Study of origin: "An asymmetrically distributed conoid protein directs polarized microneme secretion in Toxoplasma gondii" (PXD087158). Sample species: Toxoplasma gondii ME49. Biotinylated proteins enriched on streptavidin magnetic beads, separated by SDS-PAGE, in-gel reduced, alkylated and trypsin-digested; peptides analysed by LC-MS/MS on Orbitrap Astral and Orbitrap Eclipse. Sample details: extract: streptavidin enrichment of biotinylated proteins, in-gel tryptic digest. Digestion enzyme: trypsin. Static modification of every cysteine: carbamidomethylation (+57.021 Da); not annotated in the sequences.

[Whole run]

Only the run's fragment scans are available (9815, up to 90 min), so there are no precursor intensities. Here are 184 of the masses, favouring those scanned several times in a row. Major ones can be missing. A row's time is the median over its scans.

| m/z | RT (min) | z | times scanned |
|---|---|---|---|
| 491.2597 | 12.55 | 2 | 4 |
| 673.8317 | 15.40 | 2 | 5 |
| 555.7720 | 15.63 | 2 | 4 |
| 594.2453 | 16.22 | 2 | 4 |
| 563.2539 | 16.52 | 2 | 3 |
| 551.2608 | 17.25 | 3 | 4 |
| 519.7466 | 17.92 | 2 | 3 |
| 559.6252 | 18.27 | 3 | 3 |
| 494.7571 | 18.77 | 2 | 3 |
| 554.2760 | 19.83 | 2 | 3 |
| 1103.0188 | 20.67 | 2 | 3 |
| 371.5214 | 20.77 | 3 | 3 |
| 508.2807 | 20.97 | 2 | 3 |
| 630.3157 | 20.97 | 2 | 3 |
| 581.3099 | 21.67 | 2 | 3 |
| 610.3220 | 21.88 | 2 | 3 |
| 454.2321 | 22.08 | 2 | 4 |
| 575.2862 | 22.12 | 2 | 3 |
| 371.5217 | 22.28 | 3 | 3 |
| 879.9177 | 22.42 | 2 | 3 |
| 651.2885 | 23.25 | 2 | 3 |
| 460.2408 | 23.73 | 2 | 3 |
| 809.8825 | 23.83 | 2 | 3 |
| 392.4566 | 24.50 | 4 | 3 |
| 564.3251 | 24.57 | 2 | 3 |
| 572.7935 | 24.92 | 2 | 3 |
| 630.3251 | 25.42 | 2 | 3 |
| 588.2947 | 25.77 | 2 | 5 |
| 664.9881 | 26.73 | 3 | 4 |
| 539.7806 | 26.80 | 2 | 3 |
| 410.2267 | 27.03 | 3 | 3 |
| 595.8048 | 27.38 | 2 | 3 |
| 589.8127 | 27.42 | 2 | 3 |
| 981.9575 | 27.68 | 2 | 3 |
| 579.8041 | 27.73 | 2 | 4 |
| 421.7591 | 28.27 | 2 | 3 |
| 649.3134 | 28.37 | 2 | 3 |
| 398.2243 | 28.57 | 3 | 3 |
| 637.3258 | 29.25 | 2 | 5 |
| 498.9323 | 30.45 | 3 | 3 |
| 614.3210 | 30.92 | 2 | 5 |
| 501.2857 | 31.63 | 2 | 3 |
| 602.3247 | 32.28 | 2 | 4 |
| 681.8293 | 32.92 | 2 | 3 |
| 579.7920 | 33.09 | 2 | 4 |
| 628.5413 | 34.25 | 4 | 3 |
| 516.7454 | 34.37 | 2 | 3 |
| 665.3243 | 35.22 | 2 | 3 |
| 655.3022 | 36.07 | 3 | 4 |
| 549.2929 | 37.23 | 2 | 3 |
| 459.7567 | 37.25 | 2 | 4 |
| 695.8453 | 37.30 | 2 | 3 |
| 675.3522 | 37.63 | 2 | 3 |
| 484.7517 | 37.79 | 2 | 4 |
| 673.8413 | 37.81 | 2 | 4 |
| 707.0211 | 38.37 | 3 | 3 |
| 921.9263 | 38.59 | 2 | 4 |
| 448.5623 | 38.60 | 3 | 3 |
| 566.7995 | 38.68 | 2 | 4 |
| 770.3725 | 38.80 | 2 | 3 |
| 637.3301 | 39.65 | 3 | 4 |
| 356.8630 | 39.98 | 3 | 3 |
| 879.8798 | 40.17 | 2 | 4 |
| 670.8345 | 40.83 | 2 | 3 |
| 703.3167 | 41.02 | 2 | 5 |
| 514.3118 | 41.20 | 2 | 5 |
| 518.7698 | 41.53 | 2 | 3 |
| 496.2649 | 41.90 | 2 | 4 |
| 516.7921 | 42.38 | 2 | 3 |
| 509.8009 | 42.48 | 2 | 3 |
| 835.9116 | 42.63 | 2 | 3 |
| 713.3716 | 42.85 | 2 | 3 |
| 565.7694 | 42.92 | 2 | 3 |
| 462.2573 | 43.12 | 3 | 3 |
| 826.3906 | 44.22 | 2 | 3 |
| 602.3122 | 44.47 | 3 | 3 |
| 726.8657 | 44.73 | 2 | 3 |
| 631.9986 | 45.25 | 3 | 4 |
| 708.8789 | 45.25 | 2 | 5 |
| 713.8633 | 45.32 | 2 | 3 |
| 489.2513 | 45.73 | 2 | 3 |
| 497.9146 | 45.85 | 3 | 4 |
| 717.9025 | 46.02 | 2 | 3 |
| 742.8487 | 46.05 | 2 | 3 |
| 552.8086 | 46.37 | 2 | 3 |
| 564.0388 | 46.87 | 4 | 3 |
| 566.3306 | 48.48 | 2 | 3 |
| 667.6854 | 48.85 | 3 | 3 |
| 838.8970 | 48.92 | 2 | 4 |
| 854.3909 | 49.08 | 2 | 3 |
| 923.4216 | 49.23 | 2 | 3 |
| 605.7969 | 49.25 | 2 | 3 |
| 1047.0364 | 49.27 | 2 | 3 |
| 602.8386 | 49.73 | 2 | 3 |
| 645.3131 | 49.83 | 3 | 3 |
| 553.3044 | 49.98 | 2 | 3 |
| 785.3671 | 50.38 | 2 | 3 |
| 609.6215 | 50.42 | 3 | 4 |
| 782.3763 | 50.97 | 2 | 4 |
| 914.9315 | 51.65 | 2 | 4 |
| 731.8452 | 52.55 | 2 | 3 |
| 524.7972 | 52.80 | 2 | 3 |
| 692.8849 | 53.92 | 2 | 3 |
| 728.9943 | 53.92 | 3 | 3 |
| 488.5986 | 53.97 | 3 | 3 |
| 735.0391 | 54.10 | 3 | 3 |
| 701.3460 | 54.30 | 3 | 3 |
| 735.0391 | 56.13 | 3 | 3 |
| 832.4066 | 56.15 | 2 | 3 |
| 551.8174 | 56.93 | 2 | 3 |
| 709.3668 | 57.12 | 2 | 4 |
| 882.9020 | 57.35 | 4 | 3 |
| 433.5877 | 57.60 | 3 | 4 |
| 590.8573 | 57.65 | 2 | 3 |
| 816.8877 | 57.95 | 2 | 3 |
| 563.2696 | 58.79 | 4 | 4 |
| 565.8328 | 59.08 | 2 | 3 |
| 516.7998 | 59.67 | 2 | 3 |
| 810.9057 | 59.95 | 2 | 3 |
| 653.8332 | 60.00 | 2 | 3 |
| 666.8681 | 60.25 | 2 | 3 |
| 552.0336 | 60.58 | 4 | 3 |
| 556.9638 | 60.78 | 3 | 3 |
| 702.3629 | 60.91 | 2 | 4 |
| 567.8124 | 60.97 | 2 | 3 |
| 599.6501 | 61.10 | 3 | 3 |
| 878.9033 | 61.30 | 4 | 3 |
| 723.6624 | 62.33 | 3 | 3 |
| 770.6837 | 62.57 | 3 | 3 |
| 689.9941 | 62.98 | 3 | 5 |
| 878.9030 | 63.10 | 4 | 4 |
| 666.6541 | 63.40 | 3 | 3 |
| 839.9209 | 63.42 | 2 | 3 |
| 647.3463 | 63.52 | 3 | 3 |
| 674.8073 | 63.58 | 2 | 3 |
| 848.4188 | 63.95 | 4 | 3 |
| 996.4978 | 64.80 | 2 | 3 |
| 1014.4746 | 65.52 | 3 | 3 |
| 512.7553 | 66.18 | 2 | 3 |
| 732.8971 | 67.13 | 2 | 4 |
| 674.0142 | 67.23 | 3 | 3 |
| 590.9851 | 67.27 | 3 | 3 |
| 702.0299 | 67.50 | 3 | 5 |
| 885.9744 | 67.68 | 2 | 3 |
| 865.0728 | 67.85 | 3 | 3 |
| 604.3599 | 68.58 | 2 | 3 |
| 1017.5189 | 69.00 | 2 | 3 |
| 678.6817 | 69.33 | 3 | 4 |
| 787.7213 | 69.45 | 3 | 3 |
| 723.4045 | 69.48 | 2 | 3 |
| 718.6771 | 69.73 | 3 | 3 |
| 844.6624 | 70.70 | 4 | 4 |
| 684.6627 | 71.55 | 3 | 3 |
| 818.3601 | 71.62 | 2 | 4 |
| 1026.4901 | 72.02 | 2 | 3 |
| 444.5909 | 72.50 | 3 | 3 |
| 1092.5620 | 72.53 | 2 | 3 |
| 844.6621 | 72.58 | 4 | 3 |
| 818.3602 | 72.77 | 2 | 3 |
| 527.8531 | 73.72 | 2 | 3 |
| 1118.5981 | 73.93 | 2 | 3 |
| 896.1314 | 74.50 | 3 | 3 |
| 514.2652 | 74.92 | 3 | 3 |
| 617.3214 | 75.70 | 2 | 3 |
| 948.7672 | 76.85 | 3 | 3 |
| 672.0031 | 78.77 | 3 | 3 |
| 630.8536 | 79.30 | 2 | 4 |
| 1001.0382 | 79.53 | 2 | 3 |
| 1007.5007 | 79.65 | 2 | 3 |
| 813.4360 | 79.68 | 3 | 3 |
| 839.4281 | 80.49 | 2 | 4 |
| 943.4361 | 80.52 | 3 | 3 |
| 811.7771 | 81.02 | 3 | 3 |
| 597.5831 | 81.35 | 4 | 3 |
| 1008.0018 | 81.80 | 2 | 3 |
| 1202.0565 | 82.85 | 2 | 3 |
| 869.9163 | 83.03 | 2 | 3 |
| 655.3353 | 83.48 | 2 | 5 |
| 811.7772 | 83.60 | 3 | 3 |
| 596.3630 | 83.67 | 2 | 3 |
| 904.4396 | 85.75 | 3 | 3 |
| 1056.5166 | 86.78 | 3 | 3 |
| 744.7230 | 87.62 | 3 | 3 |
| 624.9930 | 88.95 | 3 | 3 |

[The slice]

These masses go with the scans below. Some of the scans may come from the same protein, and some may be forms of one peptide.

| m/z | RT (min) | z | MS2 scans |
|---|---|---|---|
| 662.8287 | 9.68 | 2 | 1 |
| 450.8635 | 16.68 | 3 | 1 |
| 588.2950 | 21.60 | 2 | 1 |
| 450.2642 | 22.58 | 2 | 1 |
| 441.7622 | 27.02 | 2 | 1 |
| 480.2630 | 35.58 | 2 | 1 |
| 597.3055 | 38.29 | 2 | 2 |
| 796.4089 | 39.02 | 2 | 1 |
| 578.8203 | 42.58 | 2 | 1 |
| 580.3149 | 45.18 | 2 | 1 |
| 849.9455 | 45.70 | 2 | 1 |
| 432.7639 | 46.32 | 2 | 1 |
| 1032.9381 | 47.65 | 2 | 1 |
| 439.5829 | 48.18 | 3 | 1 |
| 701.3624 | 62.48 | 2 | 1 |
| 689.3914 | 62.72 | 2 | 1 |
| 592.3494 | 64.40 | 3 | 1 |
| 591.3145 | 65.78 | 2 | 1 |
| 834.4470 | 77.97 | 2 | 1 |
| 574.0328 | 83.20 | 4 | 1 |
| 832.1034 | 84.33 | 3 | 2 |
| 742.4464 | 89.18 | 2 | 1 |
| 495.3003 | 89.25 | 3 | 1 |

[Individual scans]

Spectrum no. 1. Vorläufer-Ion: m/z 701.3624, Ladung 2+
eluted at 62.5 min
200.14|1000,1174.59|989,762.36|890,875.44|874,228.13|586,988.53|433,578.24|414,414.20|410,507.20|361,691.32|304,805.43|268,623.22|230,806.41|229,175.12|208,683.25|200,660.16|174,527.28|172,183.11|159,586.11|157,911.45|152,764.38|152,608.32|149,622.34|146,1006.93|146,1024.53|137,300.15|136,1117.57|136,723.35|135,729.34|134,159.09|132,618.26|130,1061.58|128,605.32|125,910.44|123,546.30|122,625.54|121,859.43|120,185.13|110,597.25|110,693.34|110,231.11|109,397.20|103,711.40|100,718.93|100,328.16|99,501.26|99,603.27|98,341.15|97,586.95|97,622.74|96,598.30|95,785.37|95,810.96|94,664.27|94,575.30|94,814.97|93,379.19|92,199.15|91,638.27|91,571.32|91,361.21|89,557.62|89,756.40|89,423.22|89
Call: NIGEIIALAGCDR (99%)
Source protein: transaldolase (TGME49_229360, S8F088)
Fragment matches: y(1) = 175.12, a(2) = 200.14, b(2) = 228.13, b(4) = 414.20, y(4) = 507.20, b(5) = 527.28, y(5) = 578.24, y(6) = 691.32, y(7) = 762.36, y(8) = 875.44, y(9) = 988.53, y(10) = 1117.57, y(11) = 1174.59

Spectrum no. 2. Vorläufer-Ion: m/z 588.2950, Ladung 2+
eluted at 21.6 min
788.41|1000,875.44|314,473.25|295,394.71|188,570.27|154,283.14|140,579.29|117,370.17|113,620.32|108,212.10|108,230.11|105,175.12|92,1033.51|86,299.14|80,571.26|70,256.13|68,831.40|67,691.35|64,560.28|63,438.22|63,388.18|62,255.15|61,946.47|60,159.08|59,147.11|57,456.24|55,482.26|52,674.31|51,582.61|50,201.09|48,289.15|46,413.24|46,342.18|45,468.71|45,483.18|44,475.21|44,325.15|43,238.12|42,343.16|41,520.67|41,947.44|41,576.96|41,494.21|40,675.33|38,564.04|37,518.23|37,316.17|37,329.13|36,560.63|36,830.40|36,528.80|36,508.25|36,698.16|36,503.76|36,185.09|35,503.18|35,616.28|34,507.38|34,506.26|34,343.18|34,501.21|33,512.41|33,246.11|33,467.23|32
Call: AASASPAFPSGGR (99%)
Source protein: RNA polymerase-associated protein RTF1 (RTF1, S8FA68)
Fragment matches: int(AS) = 159.08, y(1) = 175.12, int(SP) = 185.09, b(3)-H2O = 212.10, b(3) = 230.11, int(ASP-H2O) = 238.12, int(SAS) = 246.11, int(ASP) = 256.13, b(4)-H2O = 283.14, int(PSGG) = 299.14, int(PAF) = 316.17, int(SASP) = 343.16, b(5)-H2O = 370.17, b(5) = 388.18, y(8)²⁺ = 394.71, y(9)²⁺ = 438.22, b(6)-H2O = 467.23, y(5) = 473.25, y(11)-H2O²⁺ = 508.25, precursor-H2O²⁺ = 579.29, y(6) = 620.32, y(7) = 691.35, y(8) = 788.41, y(9) = 875.44, y(10) = 946.47, y(11) = 1033.51

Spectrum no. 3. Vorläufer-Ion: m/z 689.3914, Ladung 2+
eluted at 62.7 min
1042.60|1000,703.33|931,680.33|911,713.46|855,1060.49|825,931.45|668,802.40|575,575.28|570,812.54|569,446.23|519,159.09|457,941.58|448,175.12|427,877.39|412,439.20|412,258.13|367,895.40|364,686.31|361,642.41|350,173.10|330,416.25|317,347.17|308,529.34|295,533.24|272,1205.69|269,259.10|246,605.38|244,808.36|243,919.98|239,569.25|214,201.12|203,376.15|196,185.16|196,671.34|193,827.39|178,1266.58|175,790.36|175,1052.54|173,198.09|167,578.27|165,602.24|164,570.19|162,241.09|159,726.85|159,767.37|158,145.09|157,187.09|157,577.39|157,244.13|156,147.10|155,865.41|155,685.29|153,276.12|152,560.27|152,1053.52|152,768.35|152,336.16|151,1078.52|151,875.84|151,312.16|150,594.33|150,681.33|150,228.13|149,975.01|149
Call: TAYTEVALLQLR (90%)
Source protein: Regulator of chromosome condensation (RCC1) repeat-containing protein (TGME49_313860, A0A125YUX3)
Fragment matches: b(3) = 336.16, y(4) = 529.34, y(6) = 713.46, y(7) = 812.54, y(8) = 941.58, y(10) = 1205.69
Likely co-fragmented peptide: TGVM[Oxidation]GAFQSLEEVQEVGDR/3 at m/z 689.99, with y(3) = 347.17, y(4) = 446.23, b(6) = 533.24, y(5) = 575.28, y(6) = 703.33, b(8) = 808.36, b(9) = 895.40, y(8) = 931.45, y(9) = 1060.49

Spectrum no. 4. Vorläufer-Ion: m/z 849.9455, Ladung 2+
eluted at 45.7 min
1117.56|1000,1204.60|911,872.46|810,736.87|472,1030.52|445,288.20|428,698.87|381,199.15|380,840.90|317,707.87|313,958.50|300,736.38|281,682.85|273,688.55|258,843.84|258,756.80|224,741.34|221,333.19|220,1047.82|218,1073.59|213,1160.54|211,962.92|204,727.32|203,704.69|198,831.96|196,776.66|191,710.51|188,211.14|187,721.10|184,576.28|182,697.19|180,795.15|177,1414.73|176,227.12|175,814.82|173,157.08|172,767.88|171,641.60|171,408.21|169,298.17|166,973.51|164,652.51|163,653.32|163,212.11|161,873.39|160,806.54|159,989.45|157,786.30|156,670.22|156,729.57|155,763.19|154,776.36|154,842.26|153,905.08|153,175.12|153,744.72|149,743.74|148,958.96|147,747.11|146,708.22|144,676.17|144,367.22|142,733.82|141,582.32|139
Call: GVAGPLSSGTPQATAAWK (90%)
Source protein: RNA polymerase-associated protein RTF1 (RTF1, S8FA68)
Fragment matches: y(2) = 333.19, b(7) = 582.32, y(14)-H2O²⁺ = 698.87, y(14)²⁺ = 707.87, y(15)²⁺ = 736.38, y(8) = 872.46, y(9) = 973.51, y(10) = 1030.52, y(11) = 1117.56, y(12) = 1204.60, y(14) = 1414.73

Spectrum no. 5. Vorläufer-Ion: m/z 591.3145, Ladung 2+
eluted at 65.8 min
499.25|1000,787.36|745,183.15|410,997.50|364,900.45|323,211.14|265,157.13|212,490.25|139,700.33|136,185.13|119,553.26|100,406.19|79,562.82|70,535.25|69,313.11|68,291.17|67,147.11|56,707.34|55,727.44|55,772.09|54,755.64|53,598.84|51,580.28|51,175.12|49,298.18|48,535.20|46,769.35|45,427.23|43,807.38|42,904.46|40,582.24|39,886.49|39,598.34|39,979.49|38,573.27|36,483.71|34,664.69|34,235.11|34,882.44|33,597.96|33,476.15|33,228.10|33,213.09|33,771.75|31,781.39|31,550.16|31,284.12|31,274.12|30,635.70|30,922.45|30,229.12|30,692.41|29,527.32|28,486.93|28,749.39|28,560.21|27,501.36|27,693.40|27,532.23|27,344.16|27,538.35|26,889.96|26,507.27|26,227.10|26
Call: AIPLSFFN[Deamidated]GSK (99%)
Source protein: Endonuclease/exonuclease/phosphatase family protein (TGME49_288800, S8GHE5)
Fragment matches: y(1) = 147.11, a(2) = 157.13, int(IP-CO) = 183.15, b(2) = 185.13, int(IP) = 211.14, int(SF) = 235.11, y(3) = 291.17, int(PLS) = 298.18, y(4) = 406.19, y(9)-H2O²⁺ = 490.25, y(9)²⁺ = 499.25, y(5)-H2O = 535.25, y(5) = 553.26, y(6) = 700.33, int(PLSFFN[Deamidated]) = 707.34, y(7)-H2O = 769.35, y(7) = 787.36, y(8)-H2O = 882.44, y(8) = 900.45, y(9)-H2O = 979.49, y(9) = 997.50

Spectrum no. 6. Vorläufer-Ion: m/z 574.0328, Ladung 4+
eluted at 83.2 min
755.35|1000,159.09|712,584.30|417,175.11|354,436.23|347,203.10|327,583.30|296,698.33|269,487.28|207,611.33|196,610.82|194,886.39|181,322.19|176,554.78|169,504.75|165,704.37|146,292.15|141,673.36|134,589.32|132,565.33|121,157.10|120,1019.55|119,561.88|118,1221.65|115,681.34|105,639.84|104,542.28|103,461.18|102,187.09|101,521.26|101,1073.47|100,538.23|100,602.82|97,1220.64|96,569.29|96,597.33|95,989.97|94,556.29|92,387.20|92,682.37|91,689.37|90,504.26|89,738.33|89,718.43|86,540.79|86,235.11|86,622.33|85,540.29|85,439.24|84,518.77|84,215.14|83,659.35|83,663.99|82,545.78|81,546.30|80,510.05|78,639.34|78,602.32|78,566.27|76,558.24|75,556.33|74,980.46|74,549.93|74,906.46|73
Call: TTLDGVFHHVLWMGDFNFR as its M+1 isotope (99%)
Source protein: Endonuclease/exonuclease/phosphatase family protein (TGME49_288800, S8GHE5)
Fragment matches: int(GV) = 157.10, immonium W = 159.09, a(2) = 175.11, b(2) = 203.10, int(TL) = 215.14, y(4)²⁺ = 292.15, y(2) = 322.19, y(3) = 436.23, int(HHVL) = 487.28, b(9)²⁺ = 504.75, int(VFHH) = 521.26, y(4)-NH3 = 566.27, b(6)-H2O = 569.29, y(4) = 583.30, y(4) iso1 = 584.30, b(11)²⁺ = 610.82, b(11)²⁺ iso1 = 611.33, y(5) = 698.33, y(6)-NH3 = 738.33, y(6) = 755.35, y(7) = 886.39, y(16)-NH3²⁺ = 980.46, b(11) = 1220.64, b(11) iso1 = 1221.65

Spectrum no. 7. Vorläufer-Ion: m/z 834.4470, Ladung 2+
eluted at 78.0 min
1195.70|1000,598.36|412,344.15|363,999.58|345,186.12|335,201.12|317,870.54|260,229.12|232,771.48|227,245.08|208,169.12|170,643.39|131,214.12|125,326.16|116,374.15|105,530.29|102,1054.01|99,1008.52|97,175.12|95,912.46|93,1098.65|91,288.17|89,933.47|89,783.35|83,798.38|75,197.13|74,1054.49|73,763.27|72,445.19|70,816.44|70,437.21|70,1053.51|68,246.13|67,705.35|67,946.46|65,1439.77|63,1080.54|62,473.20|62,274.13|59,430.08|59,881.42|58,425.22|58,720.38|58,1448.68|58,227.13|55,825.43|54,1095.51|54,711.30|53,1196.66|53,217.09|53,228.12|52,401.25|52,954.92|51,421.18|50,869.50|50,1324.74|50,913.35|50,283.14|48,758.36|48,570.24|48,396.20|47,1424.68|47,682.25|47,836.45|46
Call: DLDEPVEVQIELLR (99%)
Source protein: SART-1 family protein (TGME49_318140, A0A125YQG8)
Fragment matches: y(1) = 175.12, a(2) = 201.12, b(2) = 229.12, int(DE) = 245.08, b(3) = 344.15, b(5) = 570.24, y(10)²⁺ = 598.36, y(7) = 870.54, y(8) = 999.58, y(9) = 1098.65, y(10) = 1195.70, y(11) = 1324.74, y(12) = 1439.77

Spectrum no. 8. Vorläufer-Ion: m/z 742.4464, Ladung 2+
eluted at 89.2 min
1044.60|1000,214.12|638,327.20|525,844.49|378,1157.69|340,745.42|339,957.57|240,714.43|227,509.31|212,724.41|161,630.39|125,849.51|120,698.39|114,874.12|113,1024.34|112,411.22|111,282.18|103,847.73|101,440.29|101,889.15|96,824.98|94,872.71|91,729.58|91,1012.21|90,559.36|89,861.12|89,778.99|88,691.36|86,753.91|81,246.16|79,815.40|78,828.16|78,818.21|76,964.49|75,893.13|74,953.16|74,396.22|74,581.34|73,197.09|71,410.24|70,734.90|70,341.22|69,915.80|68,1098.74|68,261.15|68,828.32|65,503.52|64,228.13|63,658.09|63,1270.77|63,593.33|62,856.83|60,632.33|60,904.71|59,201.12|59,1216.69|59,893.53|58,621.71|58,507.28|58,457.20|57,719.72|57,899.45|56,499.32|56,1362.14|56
Call: VNLLSLVDATVIAR (99%)
Source protein: Regulator of chromosome condensation (RCC1) repeat-containing protein (TGME49_313860, A0A125YUX3)
Fragment matches: b(2)-NH3 = 197.09, int(LS) = 201.12, b(2) = 214.12, int(NL) = 228.13, y(2) = 246.16, b(3) = 327.20, int(NLL) = 341.22, b(4) = 440.29, b(5)-H2O = 509.31, y(5) = 559.36, y(6) = 630.39, y(7) = 745.42, y(8) = 844.49, y(9) = 957.57, y(10) = 1044.60, y(11) = 1157.69, y(12) = 1270.77

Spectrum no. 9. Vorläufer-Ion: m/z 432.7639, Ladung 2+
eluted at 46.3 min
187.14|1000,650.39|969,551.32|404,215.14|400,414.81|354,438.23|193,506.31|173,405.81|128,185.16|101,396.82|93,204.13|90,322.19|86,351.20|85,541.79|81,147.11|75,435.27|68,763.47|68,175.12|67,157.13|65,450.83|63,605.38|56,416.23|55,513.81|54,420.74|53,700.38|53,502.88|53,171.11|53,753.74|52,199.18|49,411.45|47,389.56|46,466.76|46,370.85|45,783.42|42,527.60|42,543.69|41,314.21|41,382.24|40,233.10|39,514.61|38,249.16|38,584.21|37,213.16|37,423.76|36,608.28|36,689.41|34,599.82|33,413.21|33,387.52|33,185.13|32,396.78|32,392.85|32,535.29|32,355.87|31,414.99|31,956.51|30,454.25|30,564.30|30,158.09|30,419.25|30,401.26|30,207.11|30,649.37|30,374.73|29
Call: TLVLSFGK (99%)
Source protein: Regulator of chromosome condensation (RCC1) repeat-containing protein (TGME49_313860, A0A125YUX3)
Fragment matches: y(1) = 147.11, int(LV-CO) = 185.16, a(2) = 187.14, y(2) = 204.13, int(LV) = 213.16, b(2) = 215.14, b(3) = 314.21, y(3) = 351.20, y(7)²⁺ = 382.24, precursor-H2O²⁺ = 423.76, y(4) = 438.23, y(5) = 551.32, y(6) = 650.39, y(7) = 763.47

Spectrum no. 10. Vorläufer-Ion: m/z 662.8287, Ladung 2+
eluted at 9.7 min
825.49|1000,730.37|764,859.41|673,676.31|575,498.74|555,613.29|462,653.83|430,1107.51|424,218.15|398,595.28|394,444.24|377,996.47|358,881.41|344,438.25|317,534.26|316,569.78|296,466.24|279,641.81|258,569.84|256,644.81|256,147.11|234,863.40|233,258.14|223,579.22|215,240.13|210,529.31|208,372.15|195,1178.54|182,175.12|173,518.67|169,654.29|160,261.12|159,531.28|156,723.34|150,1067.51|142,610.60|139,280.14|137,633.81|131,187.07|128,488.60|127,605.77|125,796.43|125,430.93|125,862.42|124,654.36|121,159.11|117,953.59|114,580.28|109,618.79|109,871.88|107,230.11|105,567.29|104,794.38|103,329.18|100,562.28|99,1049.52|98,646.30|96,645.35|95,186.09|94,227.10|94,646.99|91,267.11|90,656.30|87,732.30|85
Call: VSAAHEGAASPEAK (99%)
Source protein: transaldolase (TGME49_229360, S8F088)
Fragment matches: y(1) = 147.11, a(2) = 159.11, int(EG) = 187.07, y(2) = 218.15, int(PE) = 227.10, int(SAA) = 230.11, b(3)-H2O = 240.13, b(3) = 258.14, int(HE) = 267.11, int(AAH) = 280.14, b(4) = 329.18, a(5) = 438.25, y(4) = 444.24, b(5) = 466.24, y(10)²⁺ = 498.74, y(5) = 531.28, y(11)²⁺ = 534.26, a(6) = 567.29, y(12)²⁺ = 569.78, b(6) = 595.28, y(13)²⁺ = 613.29, b(8) = 723.34, y(8) = 730.37, b(9) = 794.38, y(9) = 859.41, b(10)-H2O = 863.40, b(10) = 881.41, y(10) = 996.47, y(11) = 1067.51, b(12) = 1107.51, b(13) = 1178.54

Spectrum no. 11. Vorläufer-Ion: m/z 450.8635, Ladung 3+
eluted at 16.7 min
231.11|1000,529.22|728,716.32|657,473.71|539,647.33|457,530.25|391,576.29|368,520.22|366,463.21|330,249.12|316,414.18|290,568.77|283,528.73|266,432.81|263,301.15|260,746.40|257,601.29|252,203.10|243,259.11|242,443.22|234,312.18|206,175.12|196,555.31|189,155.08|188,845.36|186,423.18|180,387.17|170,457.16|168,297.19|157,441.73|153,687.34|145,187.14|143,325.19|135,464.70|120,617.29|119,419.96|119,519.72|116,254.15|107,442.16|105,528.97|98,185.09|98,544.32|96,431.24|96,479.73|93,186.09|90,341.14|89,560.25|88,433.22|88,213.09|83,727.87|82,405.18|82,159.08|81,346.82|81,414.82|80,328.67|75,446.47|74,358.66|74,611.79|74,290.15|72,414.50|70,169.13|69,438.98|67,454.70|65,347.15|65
Call: EFQTEDASMHR (99%)
Source protein: SART-1 family protein (TGME49_318140, A0A125YQG8)
Fragment matches: int(AS) = 159.08, y(1) = 175.12, a(2) = 249.12, b(2)-H2O = 259.11, y(5)²⁺ = 301.15, y(2) = 312.18, y(6)²⁺ = 358.66, b(3)-H2O = 387.17, b(3) = 405.18, y(7)-H2O²⁺ = 414.18, y(7)²⁺ = 423.18, y(3) = 443.22, y(8)-H2O²⁺ = 464.70, y(8)²⁺ = 473.71, y(9)-H2O²⁺ = 528.73, y(9)-NH3²⁺ = 529.22, y(4) = 530.25, y(5) = 601.29, y(6) = 716.32, y(7) = 845.36
Likely co-fragmented peptide: GPVAIQCR/2 at m/z 450.74, with b(2) = 155.08, b(3) = 254.15, b(4) = 325.19, y(3) = 463.21, y(4) = 576.29, y(5) = 647.33, y(6) = 746.40

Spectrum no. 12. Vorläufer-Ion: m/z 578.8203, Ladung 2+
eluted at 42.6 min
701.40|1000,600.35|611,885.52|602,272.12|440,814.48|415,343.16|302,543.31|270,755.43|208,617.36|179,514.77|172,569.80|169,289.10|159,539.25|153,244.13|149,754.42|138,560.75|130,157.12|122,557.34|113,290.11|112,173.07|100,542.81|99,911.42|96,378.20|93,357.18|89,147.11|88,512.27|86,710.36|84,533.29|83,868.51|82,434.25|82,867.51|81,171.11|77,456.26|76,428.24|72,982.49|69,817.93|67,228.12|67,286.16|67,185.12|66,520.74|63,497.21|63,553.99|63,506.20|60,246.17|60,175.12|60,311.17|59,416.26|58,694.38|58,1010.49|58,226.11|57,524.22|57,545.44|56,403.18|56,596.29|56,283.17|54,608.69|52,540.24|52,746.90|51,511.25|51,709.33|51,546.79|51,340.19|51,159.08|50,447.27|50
Call: DGVALTGPTLGR (90%)
Source protein: SART-1 family protein (TGME49_318140, A0A125YQG8)
Fragment matches: int(VA) = 171.11, y(1) = 175.12, a(3) = 244.13, b(4) = 343.16, int(TGPT) = 357.18, y(6) = 600.35, y(7) = 701.40, y(8) = 814.48, y(9)-H2O = 867.51, y(9)-H2O iso1 = 868.51, y(9) = 885.52

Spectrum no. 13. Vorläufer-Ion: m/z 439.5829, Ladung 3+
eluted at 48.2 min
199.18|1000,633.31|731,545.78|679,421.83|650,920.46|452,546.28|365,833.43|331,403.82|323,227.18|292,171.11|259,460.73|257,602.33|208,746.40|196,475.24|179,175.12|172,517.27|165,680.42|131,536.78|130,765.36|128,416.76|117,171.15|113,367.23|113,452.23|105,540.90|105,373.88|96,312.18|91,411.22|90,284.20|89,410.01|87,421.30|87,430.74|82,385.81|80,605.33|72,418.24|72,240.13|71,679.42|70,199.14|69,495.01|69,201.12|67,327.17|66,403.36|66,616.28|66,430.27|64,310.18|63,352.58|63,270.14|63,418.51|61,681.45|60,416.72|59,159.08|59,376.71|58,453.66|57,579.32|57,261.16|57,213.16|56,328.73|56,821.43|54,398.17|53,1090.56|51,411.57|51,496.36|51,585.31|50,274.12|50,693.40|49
Call: LLGLSSLSAYHR (99%)
Source protein: SART-1 family protein (TGME49_318140, A0A125YQG8)
Fragment matches: int(SA) = 159.08, int(LG) = 171.11, y(1) = 175.12, a(2) = 199.18, int(LS) = 201.12, b(2) = 227.18, b(3) = 284.20, y(2) = 312.18, y(8)²⁺ = 460.73, y(3) = 475.24, y(9)²⁺ = 517.27, y(10)-H2O²⁺ = 536.78, y(10)²⁺ = 545.78, y(4) = 546.28, y(11)²⁺ = 602.33, y(5)-NH3 = 616.28, y(5) = 633.31, y(6) = 746.40, y(7) = 833.43, y(8) = 920.46, y(10) = 1090.56

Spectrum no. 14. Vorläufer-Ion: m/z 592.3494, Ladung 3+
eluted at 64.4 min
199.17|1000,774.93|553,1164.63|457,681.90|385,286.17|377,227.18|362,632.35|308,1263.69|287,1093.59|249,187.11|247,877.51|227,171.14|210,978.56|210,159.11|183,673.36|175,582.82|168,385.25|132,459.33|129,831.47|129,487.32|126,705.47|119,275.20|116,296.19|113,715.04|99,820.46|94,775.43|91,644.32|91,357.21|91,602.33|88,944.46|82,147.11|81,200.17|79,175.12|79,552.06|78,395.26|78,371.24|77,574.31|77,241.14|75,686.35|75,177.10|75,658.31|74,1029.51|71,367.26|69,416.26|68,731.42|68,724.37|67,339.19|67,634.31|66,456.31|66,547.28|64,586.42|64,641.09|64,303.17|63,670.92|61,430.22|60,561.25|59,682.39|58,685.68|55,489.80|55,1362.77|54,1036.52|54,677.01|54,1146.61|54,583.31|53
Call: LLSVVVADTGDFVALKK (99%)
Source protein: transaldolase (TGME49_229360, S8F088)
Fragment matches: int(SV) = 187.11, b(2) = 227.18, int(SVV) = 286.17, b(3)-H2O = 296.19, int(SVVV) = 385.25, y(4) = 459.33, y(11)²⁺ = 582.82, y(12)²⁺ = 632.35, y(6) = 705.47, y(14)²⁺ = 731.42, y(15)²⁺ = 774.93, y(16)²⁺ = 831.47, y(8) = 877.51, y(9) = 978.56, y(10) = 1093.59, y(11)-H2O = 1146.61, y(11) = 1164.63, y(12) = 1263.69, y(13) = 1362.77

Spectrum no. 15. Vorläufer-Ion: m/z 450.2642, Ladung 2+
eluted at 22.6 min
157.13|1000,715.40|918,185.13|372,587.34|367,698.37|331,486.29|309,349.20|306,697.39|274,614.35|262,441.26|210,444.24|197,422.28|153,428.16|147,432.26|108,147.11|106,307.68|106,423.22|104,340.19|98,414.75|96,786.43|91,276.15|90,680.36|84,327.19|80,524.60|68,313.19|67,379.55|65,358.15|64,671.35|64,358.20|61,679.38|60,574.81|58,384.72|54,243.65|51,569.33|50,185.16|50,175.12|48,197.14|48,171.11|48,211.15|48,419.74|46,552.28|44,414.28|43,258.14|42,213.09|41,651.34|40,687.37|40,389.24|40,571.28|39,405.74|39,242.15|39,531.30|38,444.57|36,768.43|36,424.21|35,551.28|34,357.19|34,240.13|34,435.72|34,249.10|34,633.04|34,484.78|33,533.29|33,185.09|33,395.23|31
Call: AIQTPLEK (99%)
Source protein: SART-1 family protein (TGME49_318140, A0A125YQG8)
Fragment matches: y(1) = 147.11, a(2) = 157.13, b(2) = 185.13, int(PL) = 211.15, int(IQ) = 242.15, y(4)²⁺ = 243.65, y(2)-H2O = 258.14, y(2) = 276.15, b(3) = 313.19, int(PLE) = 340.19, y(6)-H2O²⁺ = 349.20, y(6)²⁺ = 358.20, y(3) = 389.24, y(7)-H2O²⁺ = 405.74, y(7)²⁺ = 414.75, precursor-H2O²⁺ = 441.26, y(4) = 486.29, y(5)-H2O = 569.33, y(5) = 587.34, y(6)-H2O = 697.39, y(6)-NH3 = 698.37, y(6) = 715.40

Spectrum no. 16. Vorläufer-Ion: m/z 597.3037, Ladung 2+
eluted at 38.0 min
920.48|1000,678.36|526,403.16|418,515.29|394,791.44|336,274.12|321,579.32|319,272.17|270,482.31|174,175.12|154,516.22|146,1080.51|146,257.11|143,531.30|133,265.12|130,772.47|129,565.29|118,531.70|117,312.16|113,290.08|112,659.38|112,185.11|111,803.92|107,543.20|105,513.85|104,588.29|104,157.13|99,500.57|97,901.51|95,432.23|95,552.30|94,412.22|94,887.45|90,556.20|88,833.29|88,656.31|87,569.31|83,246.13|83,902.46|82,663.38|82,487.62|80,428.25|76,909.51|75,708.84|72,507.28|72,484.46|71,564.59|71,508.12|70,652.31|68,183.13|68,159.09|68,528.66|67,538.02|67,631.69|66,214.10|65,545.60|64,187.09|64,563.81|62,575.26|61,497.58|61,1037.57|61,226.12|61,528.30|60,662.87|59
Call: LCELYSGVPR (99%)
Source protein: Endonuclease/exonuclease/phosphatase family protein (TGME49_288800, S8GHE5)
Fragment matches: y(2) = 272.17, b(2) = 274.12, int(CE) = 290.08, b(3) = 403.16, y(5) = 515.29, precursor-H2O²⁺ = 588.29, y(6) = 678.36, y(7) = 791.44, y(8) = 920.48, y(9) = 1080.51

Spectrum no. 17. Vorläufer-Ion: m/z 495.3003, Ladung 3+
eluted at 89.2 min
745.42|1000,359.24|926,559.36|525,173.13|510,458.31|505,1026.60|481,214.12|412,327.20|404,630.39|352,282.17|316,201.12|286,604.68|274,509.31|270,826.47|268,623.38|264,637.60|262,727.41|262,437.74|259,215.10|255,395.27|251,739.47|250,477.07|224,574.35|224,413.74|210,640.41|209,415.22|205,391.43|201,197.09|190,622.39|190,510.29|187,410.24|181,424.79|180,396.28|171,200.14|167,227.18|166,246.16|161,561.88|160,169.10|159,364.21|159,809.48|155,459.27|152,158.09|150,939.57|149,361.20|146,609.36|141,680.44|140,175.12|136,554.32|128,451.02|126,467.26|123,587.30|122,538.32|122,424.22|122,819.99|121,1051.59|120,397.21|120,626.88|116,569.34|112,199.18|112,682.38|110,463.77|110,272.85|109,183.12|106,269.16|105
Same neutral mass as scan 8, in a different charge state and at about the same time. Recurring here: that scan's b(2), b(3), y(2), y(5), y(6) and y(7).
Call: VNLLSLVDATVIAR (99%)
Source protein: Regulator of chromosome condensation (RCC1) repeat-containing protein (TGME49_313860, A0A125YUX3)
Fragment matches: y(1)-NH3 = 158.09, int(LS-CO) = 173.13, y(1) = 175.12, b(2)-NH3 = 197.09, int(LL-CO) = 199.18, int(LS) = 201.12, b(2) = 214.12, int(VD) = 215.10, int(LL) = 227.18, y(2) = 246.16, b(3) = 327.20, y(3) = 359.24, y(7)-H2O²⁺ = 364.21, y(8)-H2O²⁺ = 413.74, int(SLVD) = 415.22, y(4) = 458.31, b(5)-H2O = 509.31, b(5)-NH3 = 510.29, y(5) = 559.36, b(6)-H2O = 622.39, b(6)-NH3 = 623.38, y(12)-H2O²⁺ = 626.88, y(6) = 630.39, b(6) = 640.41, y(7)-H2O = 727.41, b(7) = 739.47, y(7) = 745.42, y(8)-H2O = 826.47, y(9)-H2O = 939.57

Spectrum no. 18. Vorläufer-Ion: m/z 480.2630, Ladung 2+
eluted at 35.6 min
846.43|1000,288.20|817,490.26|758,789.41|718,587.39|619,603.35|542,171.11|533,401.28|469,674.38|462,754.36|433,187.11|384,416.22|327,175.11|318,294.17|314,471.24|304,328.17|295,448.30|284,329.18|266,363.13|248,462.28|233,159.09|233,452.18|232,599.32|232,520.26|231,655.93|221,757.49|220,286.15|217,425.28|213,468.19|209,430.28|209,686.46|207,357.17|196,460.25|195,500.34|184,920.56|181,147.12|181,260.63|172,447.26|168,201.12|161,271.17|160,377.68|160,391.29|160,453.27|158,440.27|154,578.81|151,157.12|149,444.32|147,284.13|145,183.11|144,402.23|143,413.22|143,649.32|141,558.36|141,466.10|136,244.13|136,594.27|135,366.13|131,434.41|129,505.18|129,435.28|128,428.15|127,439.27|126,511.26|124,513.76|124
Call: LGDALSDIR (99%)
Source protein: RNA polymerase-associated protein RTF1 (RTF1, S8FA68)
Fragment matches: b(2) = 171.11, y(2) = 288.20, y(6)-NH3²⁺ = 329.18, y(4) = 490.26, y(5) = 603.35, y(6) = 674.38, y(7) = 789.41, y(8) = 846.43
Likely co-fragmented peptide: RHPEYAVSVLLR/3 at m/z 480.61, with b(4) = 520.26, y(5) = 587.39, y(6) = 686.46, b(6) = 754.36, y(8) = 920.56

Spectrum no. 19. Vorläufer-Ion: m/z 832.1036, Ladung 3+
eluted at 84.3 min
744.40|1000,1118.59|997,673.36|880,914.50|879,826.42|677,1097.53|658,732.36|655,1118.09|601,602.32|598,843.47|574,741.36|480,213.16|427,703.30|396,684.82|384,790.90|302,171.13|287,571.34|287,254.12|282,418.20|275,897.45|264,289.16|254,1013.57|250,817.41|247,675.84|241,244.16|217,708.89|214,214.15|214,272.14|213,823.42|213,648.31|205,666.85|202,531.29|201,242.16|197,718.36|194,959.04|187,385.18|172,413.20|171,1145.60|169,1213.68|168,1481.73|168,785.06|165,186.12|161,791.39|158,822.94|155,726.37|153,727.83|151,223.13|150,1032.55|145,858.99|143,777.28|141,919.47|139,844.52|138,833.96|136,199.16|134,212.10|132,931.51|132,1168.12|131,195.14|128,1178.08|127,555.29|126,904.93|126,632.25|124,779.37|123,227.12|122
Call: DGETGSRPPSLPSSLVAVAAALENR (99%)
Source protein: Endonuclease/exonuclease/phosphatase family protein (TGME49_288800, S8GHE5)
Fragment matches: y(2)-NH3 = 272.14, y(2) = 289.16, y(3) = 418.20, y(4) = 531.29, y(5) = 602.32, y(6) = 673.36, b(14)²⁺ = 684.82, b(7) = 703.30, b(15)-H2O²⁺ = 732.36, b(15)²⁺ = 741.36, y(7) = 744.40, b(16)²⁺ = 790.90, b(17)-H2O²⁺ = 817.41, b(17)²⁺ = 826.42, y(8) = 843.47, y(9) = 914.50, y(10) = 1013.57, b(11) = 1097.53, y(12) = 1213.68, b(15) = 1481.73

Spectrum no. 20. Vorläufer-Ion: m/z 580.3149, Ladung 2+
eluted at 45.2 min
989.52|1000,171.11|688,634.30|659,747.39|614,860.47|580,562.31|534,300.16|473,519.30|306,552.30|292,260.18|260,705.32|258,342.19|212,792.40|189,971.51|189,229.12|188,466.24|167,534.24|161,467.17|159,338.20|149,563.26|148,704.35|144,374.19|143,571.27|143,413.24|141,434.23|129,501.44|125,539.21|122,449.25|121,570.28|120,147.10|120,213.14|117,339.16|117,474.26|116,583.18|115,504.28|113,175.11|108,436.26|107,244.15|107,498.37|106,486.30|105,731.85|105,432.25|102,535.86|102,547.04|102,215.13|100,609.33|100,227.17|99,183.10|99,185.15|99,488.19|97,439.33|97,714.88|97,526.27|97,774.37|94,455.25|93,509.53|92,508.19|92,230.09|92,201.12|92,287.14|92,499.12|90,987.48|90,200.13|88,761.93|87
Call: AVELLDSGDLK (99%)
Source protein: Endonuclease/exonuclease/phosphatase family protein (TGME49_288800, S8GHE5)
Fragment matches: b(2) = 171.11, b(3) = 300.16, y(7)²⁺ = 374.19, b(4) = 413.24, y(4) = 432.25, y(6) = 634.30, y(7) = 747.39, y(8) = 860.47, y(9)-H2O = 971.51, y(9) = 989.52

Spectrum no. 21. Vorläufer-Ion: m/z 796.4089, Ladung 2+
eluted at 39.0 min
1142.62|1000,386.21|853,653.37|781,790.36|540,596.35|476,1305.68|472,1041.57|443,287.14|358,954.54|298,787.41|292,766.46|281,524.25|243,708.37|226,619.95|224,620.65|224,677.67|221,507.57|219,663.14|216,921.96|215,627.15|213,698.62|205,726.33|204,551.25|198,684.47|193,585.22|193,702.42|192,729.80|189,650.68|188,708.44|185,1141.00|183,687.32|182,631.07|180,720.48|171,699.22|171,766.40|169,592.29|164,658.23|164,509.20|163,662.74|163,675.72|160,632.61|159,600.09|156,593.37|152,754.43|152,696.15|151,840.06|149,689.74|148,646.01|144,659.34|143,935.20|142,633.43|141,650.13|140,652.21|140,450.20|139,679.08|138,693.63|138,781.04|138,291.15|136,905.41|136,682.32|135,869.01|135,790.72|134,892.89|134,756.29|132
Call: SAQYTSSTLGPLPGGR (99%)
Source protein: Regulator of chromosome condensation (RCC1) repeat-containing protein (TGME49_313860, A0A125YUX3)
Fragment matches: b(3) = 287.14, y(4) = 386.21, b(4) = 450.20, b(5) = 551.25, y(6) = 596.35, y(7) = 653.37, y(14)-H2O²⁺ = 708.37, y(8) = 766.46, precursor-H2O²⁺ = 787.41, y(10) = 954.54, y(11) = 1041.57, y(12) = 1142.62, y(13) = 1305.68

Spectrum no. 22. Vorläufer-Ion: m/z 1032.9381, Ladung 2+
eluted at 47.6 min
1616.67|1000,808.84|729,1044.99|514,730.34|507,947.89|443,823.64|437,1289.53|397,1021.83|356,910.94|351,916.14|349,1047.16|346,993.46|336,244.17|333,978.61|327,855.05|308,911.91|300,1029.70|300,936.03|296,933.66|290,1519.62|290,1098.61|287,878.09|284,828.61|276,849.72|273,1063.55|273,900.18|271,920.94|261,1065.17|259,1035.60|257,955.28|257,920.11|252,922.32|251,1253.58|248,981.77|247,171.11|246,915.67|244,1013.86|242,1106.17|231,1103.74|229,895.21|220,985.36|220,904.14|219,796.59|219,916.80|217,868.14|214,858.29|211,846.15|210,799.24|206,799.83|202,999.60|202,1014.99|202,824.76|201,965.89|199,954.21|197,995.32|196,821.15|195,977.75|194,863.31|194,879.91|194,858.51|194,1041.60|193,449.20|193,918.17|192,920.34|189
Call: AVYDPTEDWEEGEDGQPK (90%)
Source protein: SART-1 family protein (TGME49_318140, A0A125YQG8)
Fragment matches: b(2) = 171.11, y(2) = 244.17, b(4) = 449.20, y(7) = 730.34, y(14)-H2O²⁺ = 799.83, y(14)²⁺ = 808.84, y(16)²⁺ = 947.89, y(11) = 1289.53, y(13) = 1519.62, y(14) = 1616.67

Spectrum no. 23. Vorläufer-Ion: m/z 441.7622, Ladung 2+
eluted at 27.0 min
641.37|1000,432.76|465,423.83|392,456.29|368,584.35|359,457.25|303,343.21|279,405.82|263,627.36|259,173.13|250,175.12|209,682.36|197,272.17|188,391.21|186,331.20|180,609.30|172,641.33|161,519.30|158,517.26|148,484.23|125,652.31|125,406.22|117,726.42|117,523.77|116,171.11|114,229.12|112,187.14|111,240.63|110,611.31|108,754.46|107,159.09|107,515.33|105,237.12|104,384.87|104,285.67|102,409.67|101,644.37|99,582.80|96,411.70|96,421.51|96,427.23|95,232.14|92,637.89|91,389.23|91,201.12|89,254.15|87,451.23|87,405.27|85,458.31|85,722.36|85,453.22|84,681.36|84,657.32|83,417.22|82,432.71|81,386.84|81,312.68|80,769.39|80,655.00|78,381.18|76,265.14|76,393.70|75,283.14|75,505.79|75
Call: AGLGQLAPR (99%)
Source protein: Regulator of chromosome condensation (RCC1) repeat-containing protein (TGME49_313860, A0A125YUX3)
Fragment matches: y(1) = 175.12, y(2) = 272.17, y(6)-NH3²⁺ = 312.68, y(3) = 343.21, b(5) = 427.23, precursor-H2O²⁺ = 432.76, y(4) = 456.29, y(5) = 584.35, y(6) = 641.37, y(7) = 754.46

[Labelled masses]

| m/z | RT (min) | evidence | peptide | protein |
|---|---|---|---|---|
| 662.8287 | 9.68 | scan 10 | VSAAHEGAASPEAK | transaldolase (S8F088) |
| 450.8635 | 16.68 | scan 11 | EFQTEDASMHR | SART-1 family protein (A0A125YQG8) |
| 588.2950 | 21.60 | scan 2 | AASASPAFPSGGR | RTF1 |
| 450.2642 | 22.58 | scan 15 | AIQTPLEK | SART-1 family protein (A0A125YQG8) |
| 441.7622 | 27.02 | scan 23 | AGLGQLAPR | Regulator of chromosome condensation (RCC1) repeat-containing protein (A0A125YUX3) |
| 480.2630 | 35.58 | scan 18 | LGDALSDIR | RTF1 |
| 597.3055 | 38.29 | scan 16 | LCELYSGVPR | Endonuclease/exonuclease/phosphatase family protein (S8GHE5) |
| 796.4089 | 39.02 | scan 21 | SAQYTSSTLGPLPGGR | Regulator of chromosome condensation (RCC1) repeat-containing protein (A0A125YUX3) |
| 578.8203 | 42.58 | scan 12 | DGVALTGPTLGR | SART-1 family protein (A0A125YQG8) |
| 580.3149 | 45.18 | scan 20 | AVELLDSGDLK | Endonuclease/exonuclease/phosphatase family protein (S8GHE5) |
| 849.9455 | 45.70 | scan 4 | GVAGPLSSGTPQATAAWK | RTF1 |
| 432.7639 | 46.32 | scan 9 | TLVLSFGK | Regulator of chromosome condensation (RCC1) repeat-containing protein (A0A125YUX3) |
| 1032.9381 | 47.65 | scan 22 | AVYDPTEDWEEGEDGQPK | SART-1 family protein (A0A125YQG8) |
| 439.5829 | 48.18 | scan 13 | LLGLSSLSAYHR | SART-1 family protein (A0A125YQG8) |
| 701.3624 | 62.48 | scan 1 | NIGEIIALAGCDR | transaldolase (S8F088) |
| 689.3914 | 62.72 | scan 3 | TAYTEVALLQLR | Regulator of chromosome condensation (RCC1) repeat-containing protein (A0A125YUX3) |
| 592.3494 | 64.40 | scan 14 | LLSVVVADTGDFVALKK | transaldolase (S8F088) |
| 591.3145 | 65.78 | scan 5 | AIPLSFFN[Deamidated]GSK | Endonuclease/exonuclease/phosphatase family protein (S8GHE5) |
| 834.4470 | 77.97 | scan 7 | DLDEPVEVQIELLR | SART-1 family protein (A0A125YQG8) |
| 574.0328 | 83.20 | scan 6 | TTLDGVFHHVLWMGDFNFR as its M+1 isotope | Endonuclease/exonuclease/phosphatase family protein (S8GHE5) |
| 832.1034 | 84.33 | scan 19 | DGETGSRPPSLPSSLVAVAAALENR | Endonuclease/exonuclease/phosphatase family protein (S8GHE5) |
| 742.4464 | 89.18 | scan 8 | VNLLSLVDATVIAR | Regulator of chromosome condensation (RCC1) repeat-containing protein (A0A125YUX3) |
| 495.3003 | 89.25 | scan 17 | VNLLSLVDATVIAR | Regulator of chromosome condensation (RCC1) repeat-containing protein (A0A125YUX3) |

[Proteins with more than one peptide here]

- Scans 1, 10 and 14: 3 peptides of transaldolase (TGME49_229360, S8F088). These scans cover residues 187-200, 221-237 and 452-464 of its 550 residues.
- Scans 2, 4 and 18: 3 peptides of RNA polymerase-associated protein RTF1 (RTF1, S8FA68). These scans cover residues 114-122, 650-662 and 687-704 of its 783 residues.
- Scans 3, 8, 9, 17, 21 and 23: 5 peptides of Regulator of chromosome condensation (RCC1) repeat-containing protein (TGME49_313860, A0A125YUX3). These scans cover residues 395-402, 1296-1307, 1325-1340, 1405-1413 and 2081-2094 of its 2610 residues.
- Scans 5, 6, 16, 19 and 20: 5 peptides of Endonuclease/exonuclease/phosphatase family protein (TGME49_288800, S8GHE5). These scans cover residues 251-275, 599-609, 649-677 and 686-696 of its 842 residues.
- Scans 7, 11, 12, 13, 15 and 22: 6 peptides of SART-1 family protein (TGME49_318140, A0A125YQG8). These scans cover residues 151-161, 245-262, 302-315, 328-351 and 646-653 of its 861 residues.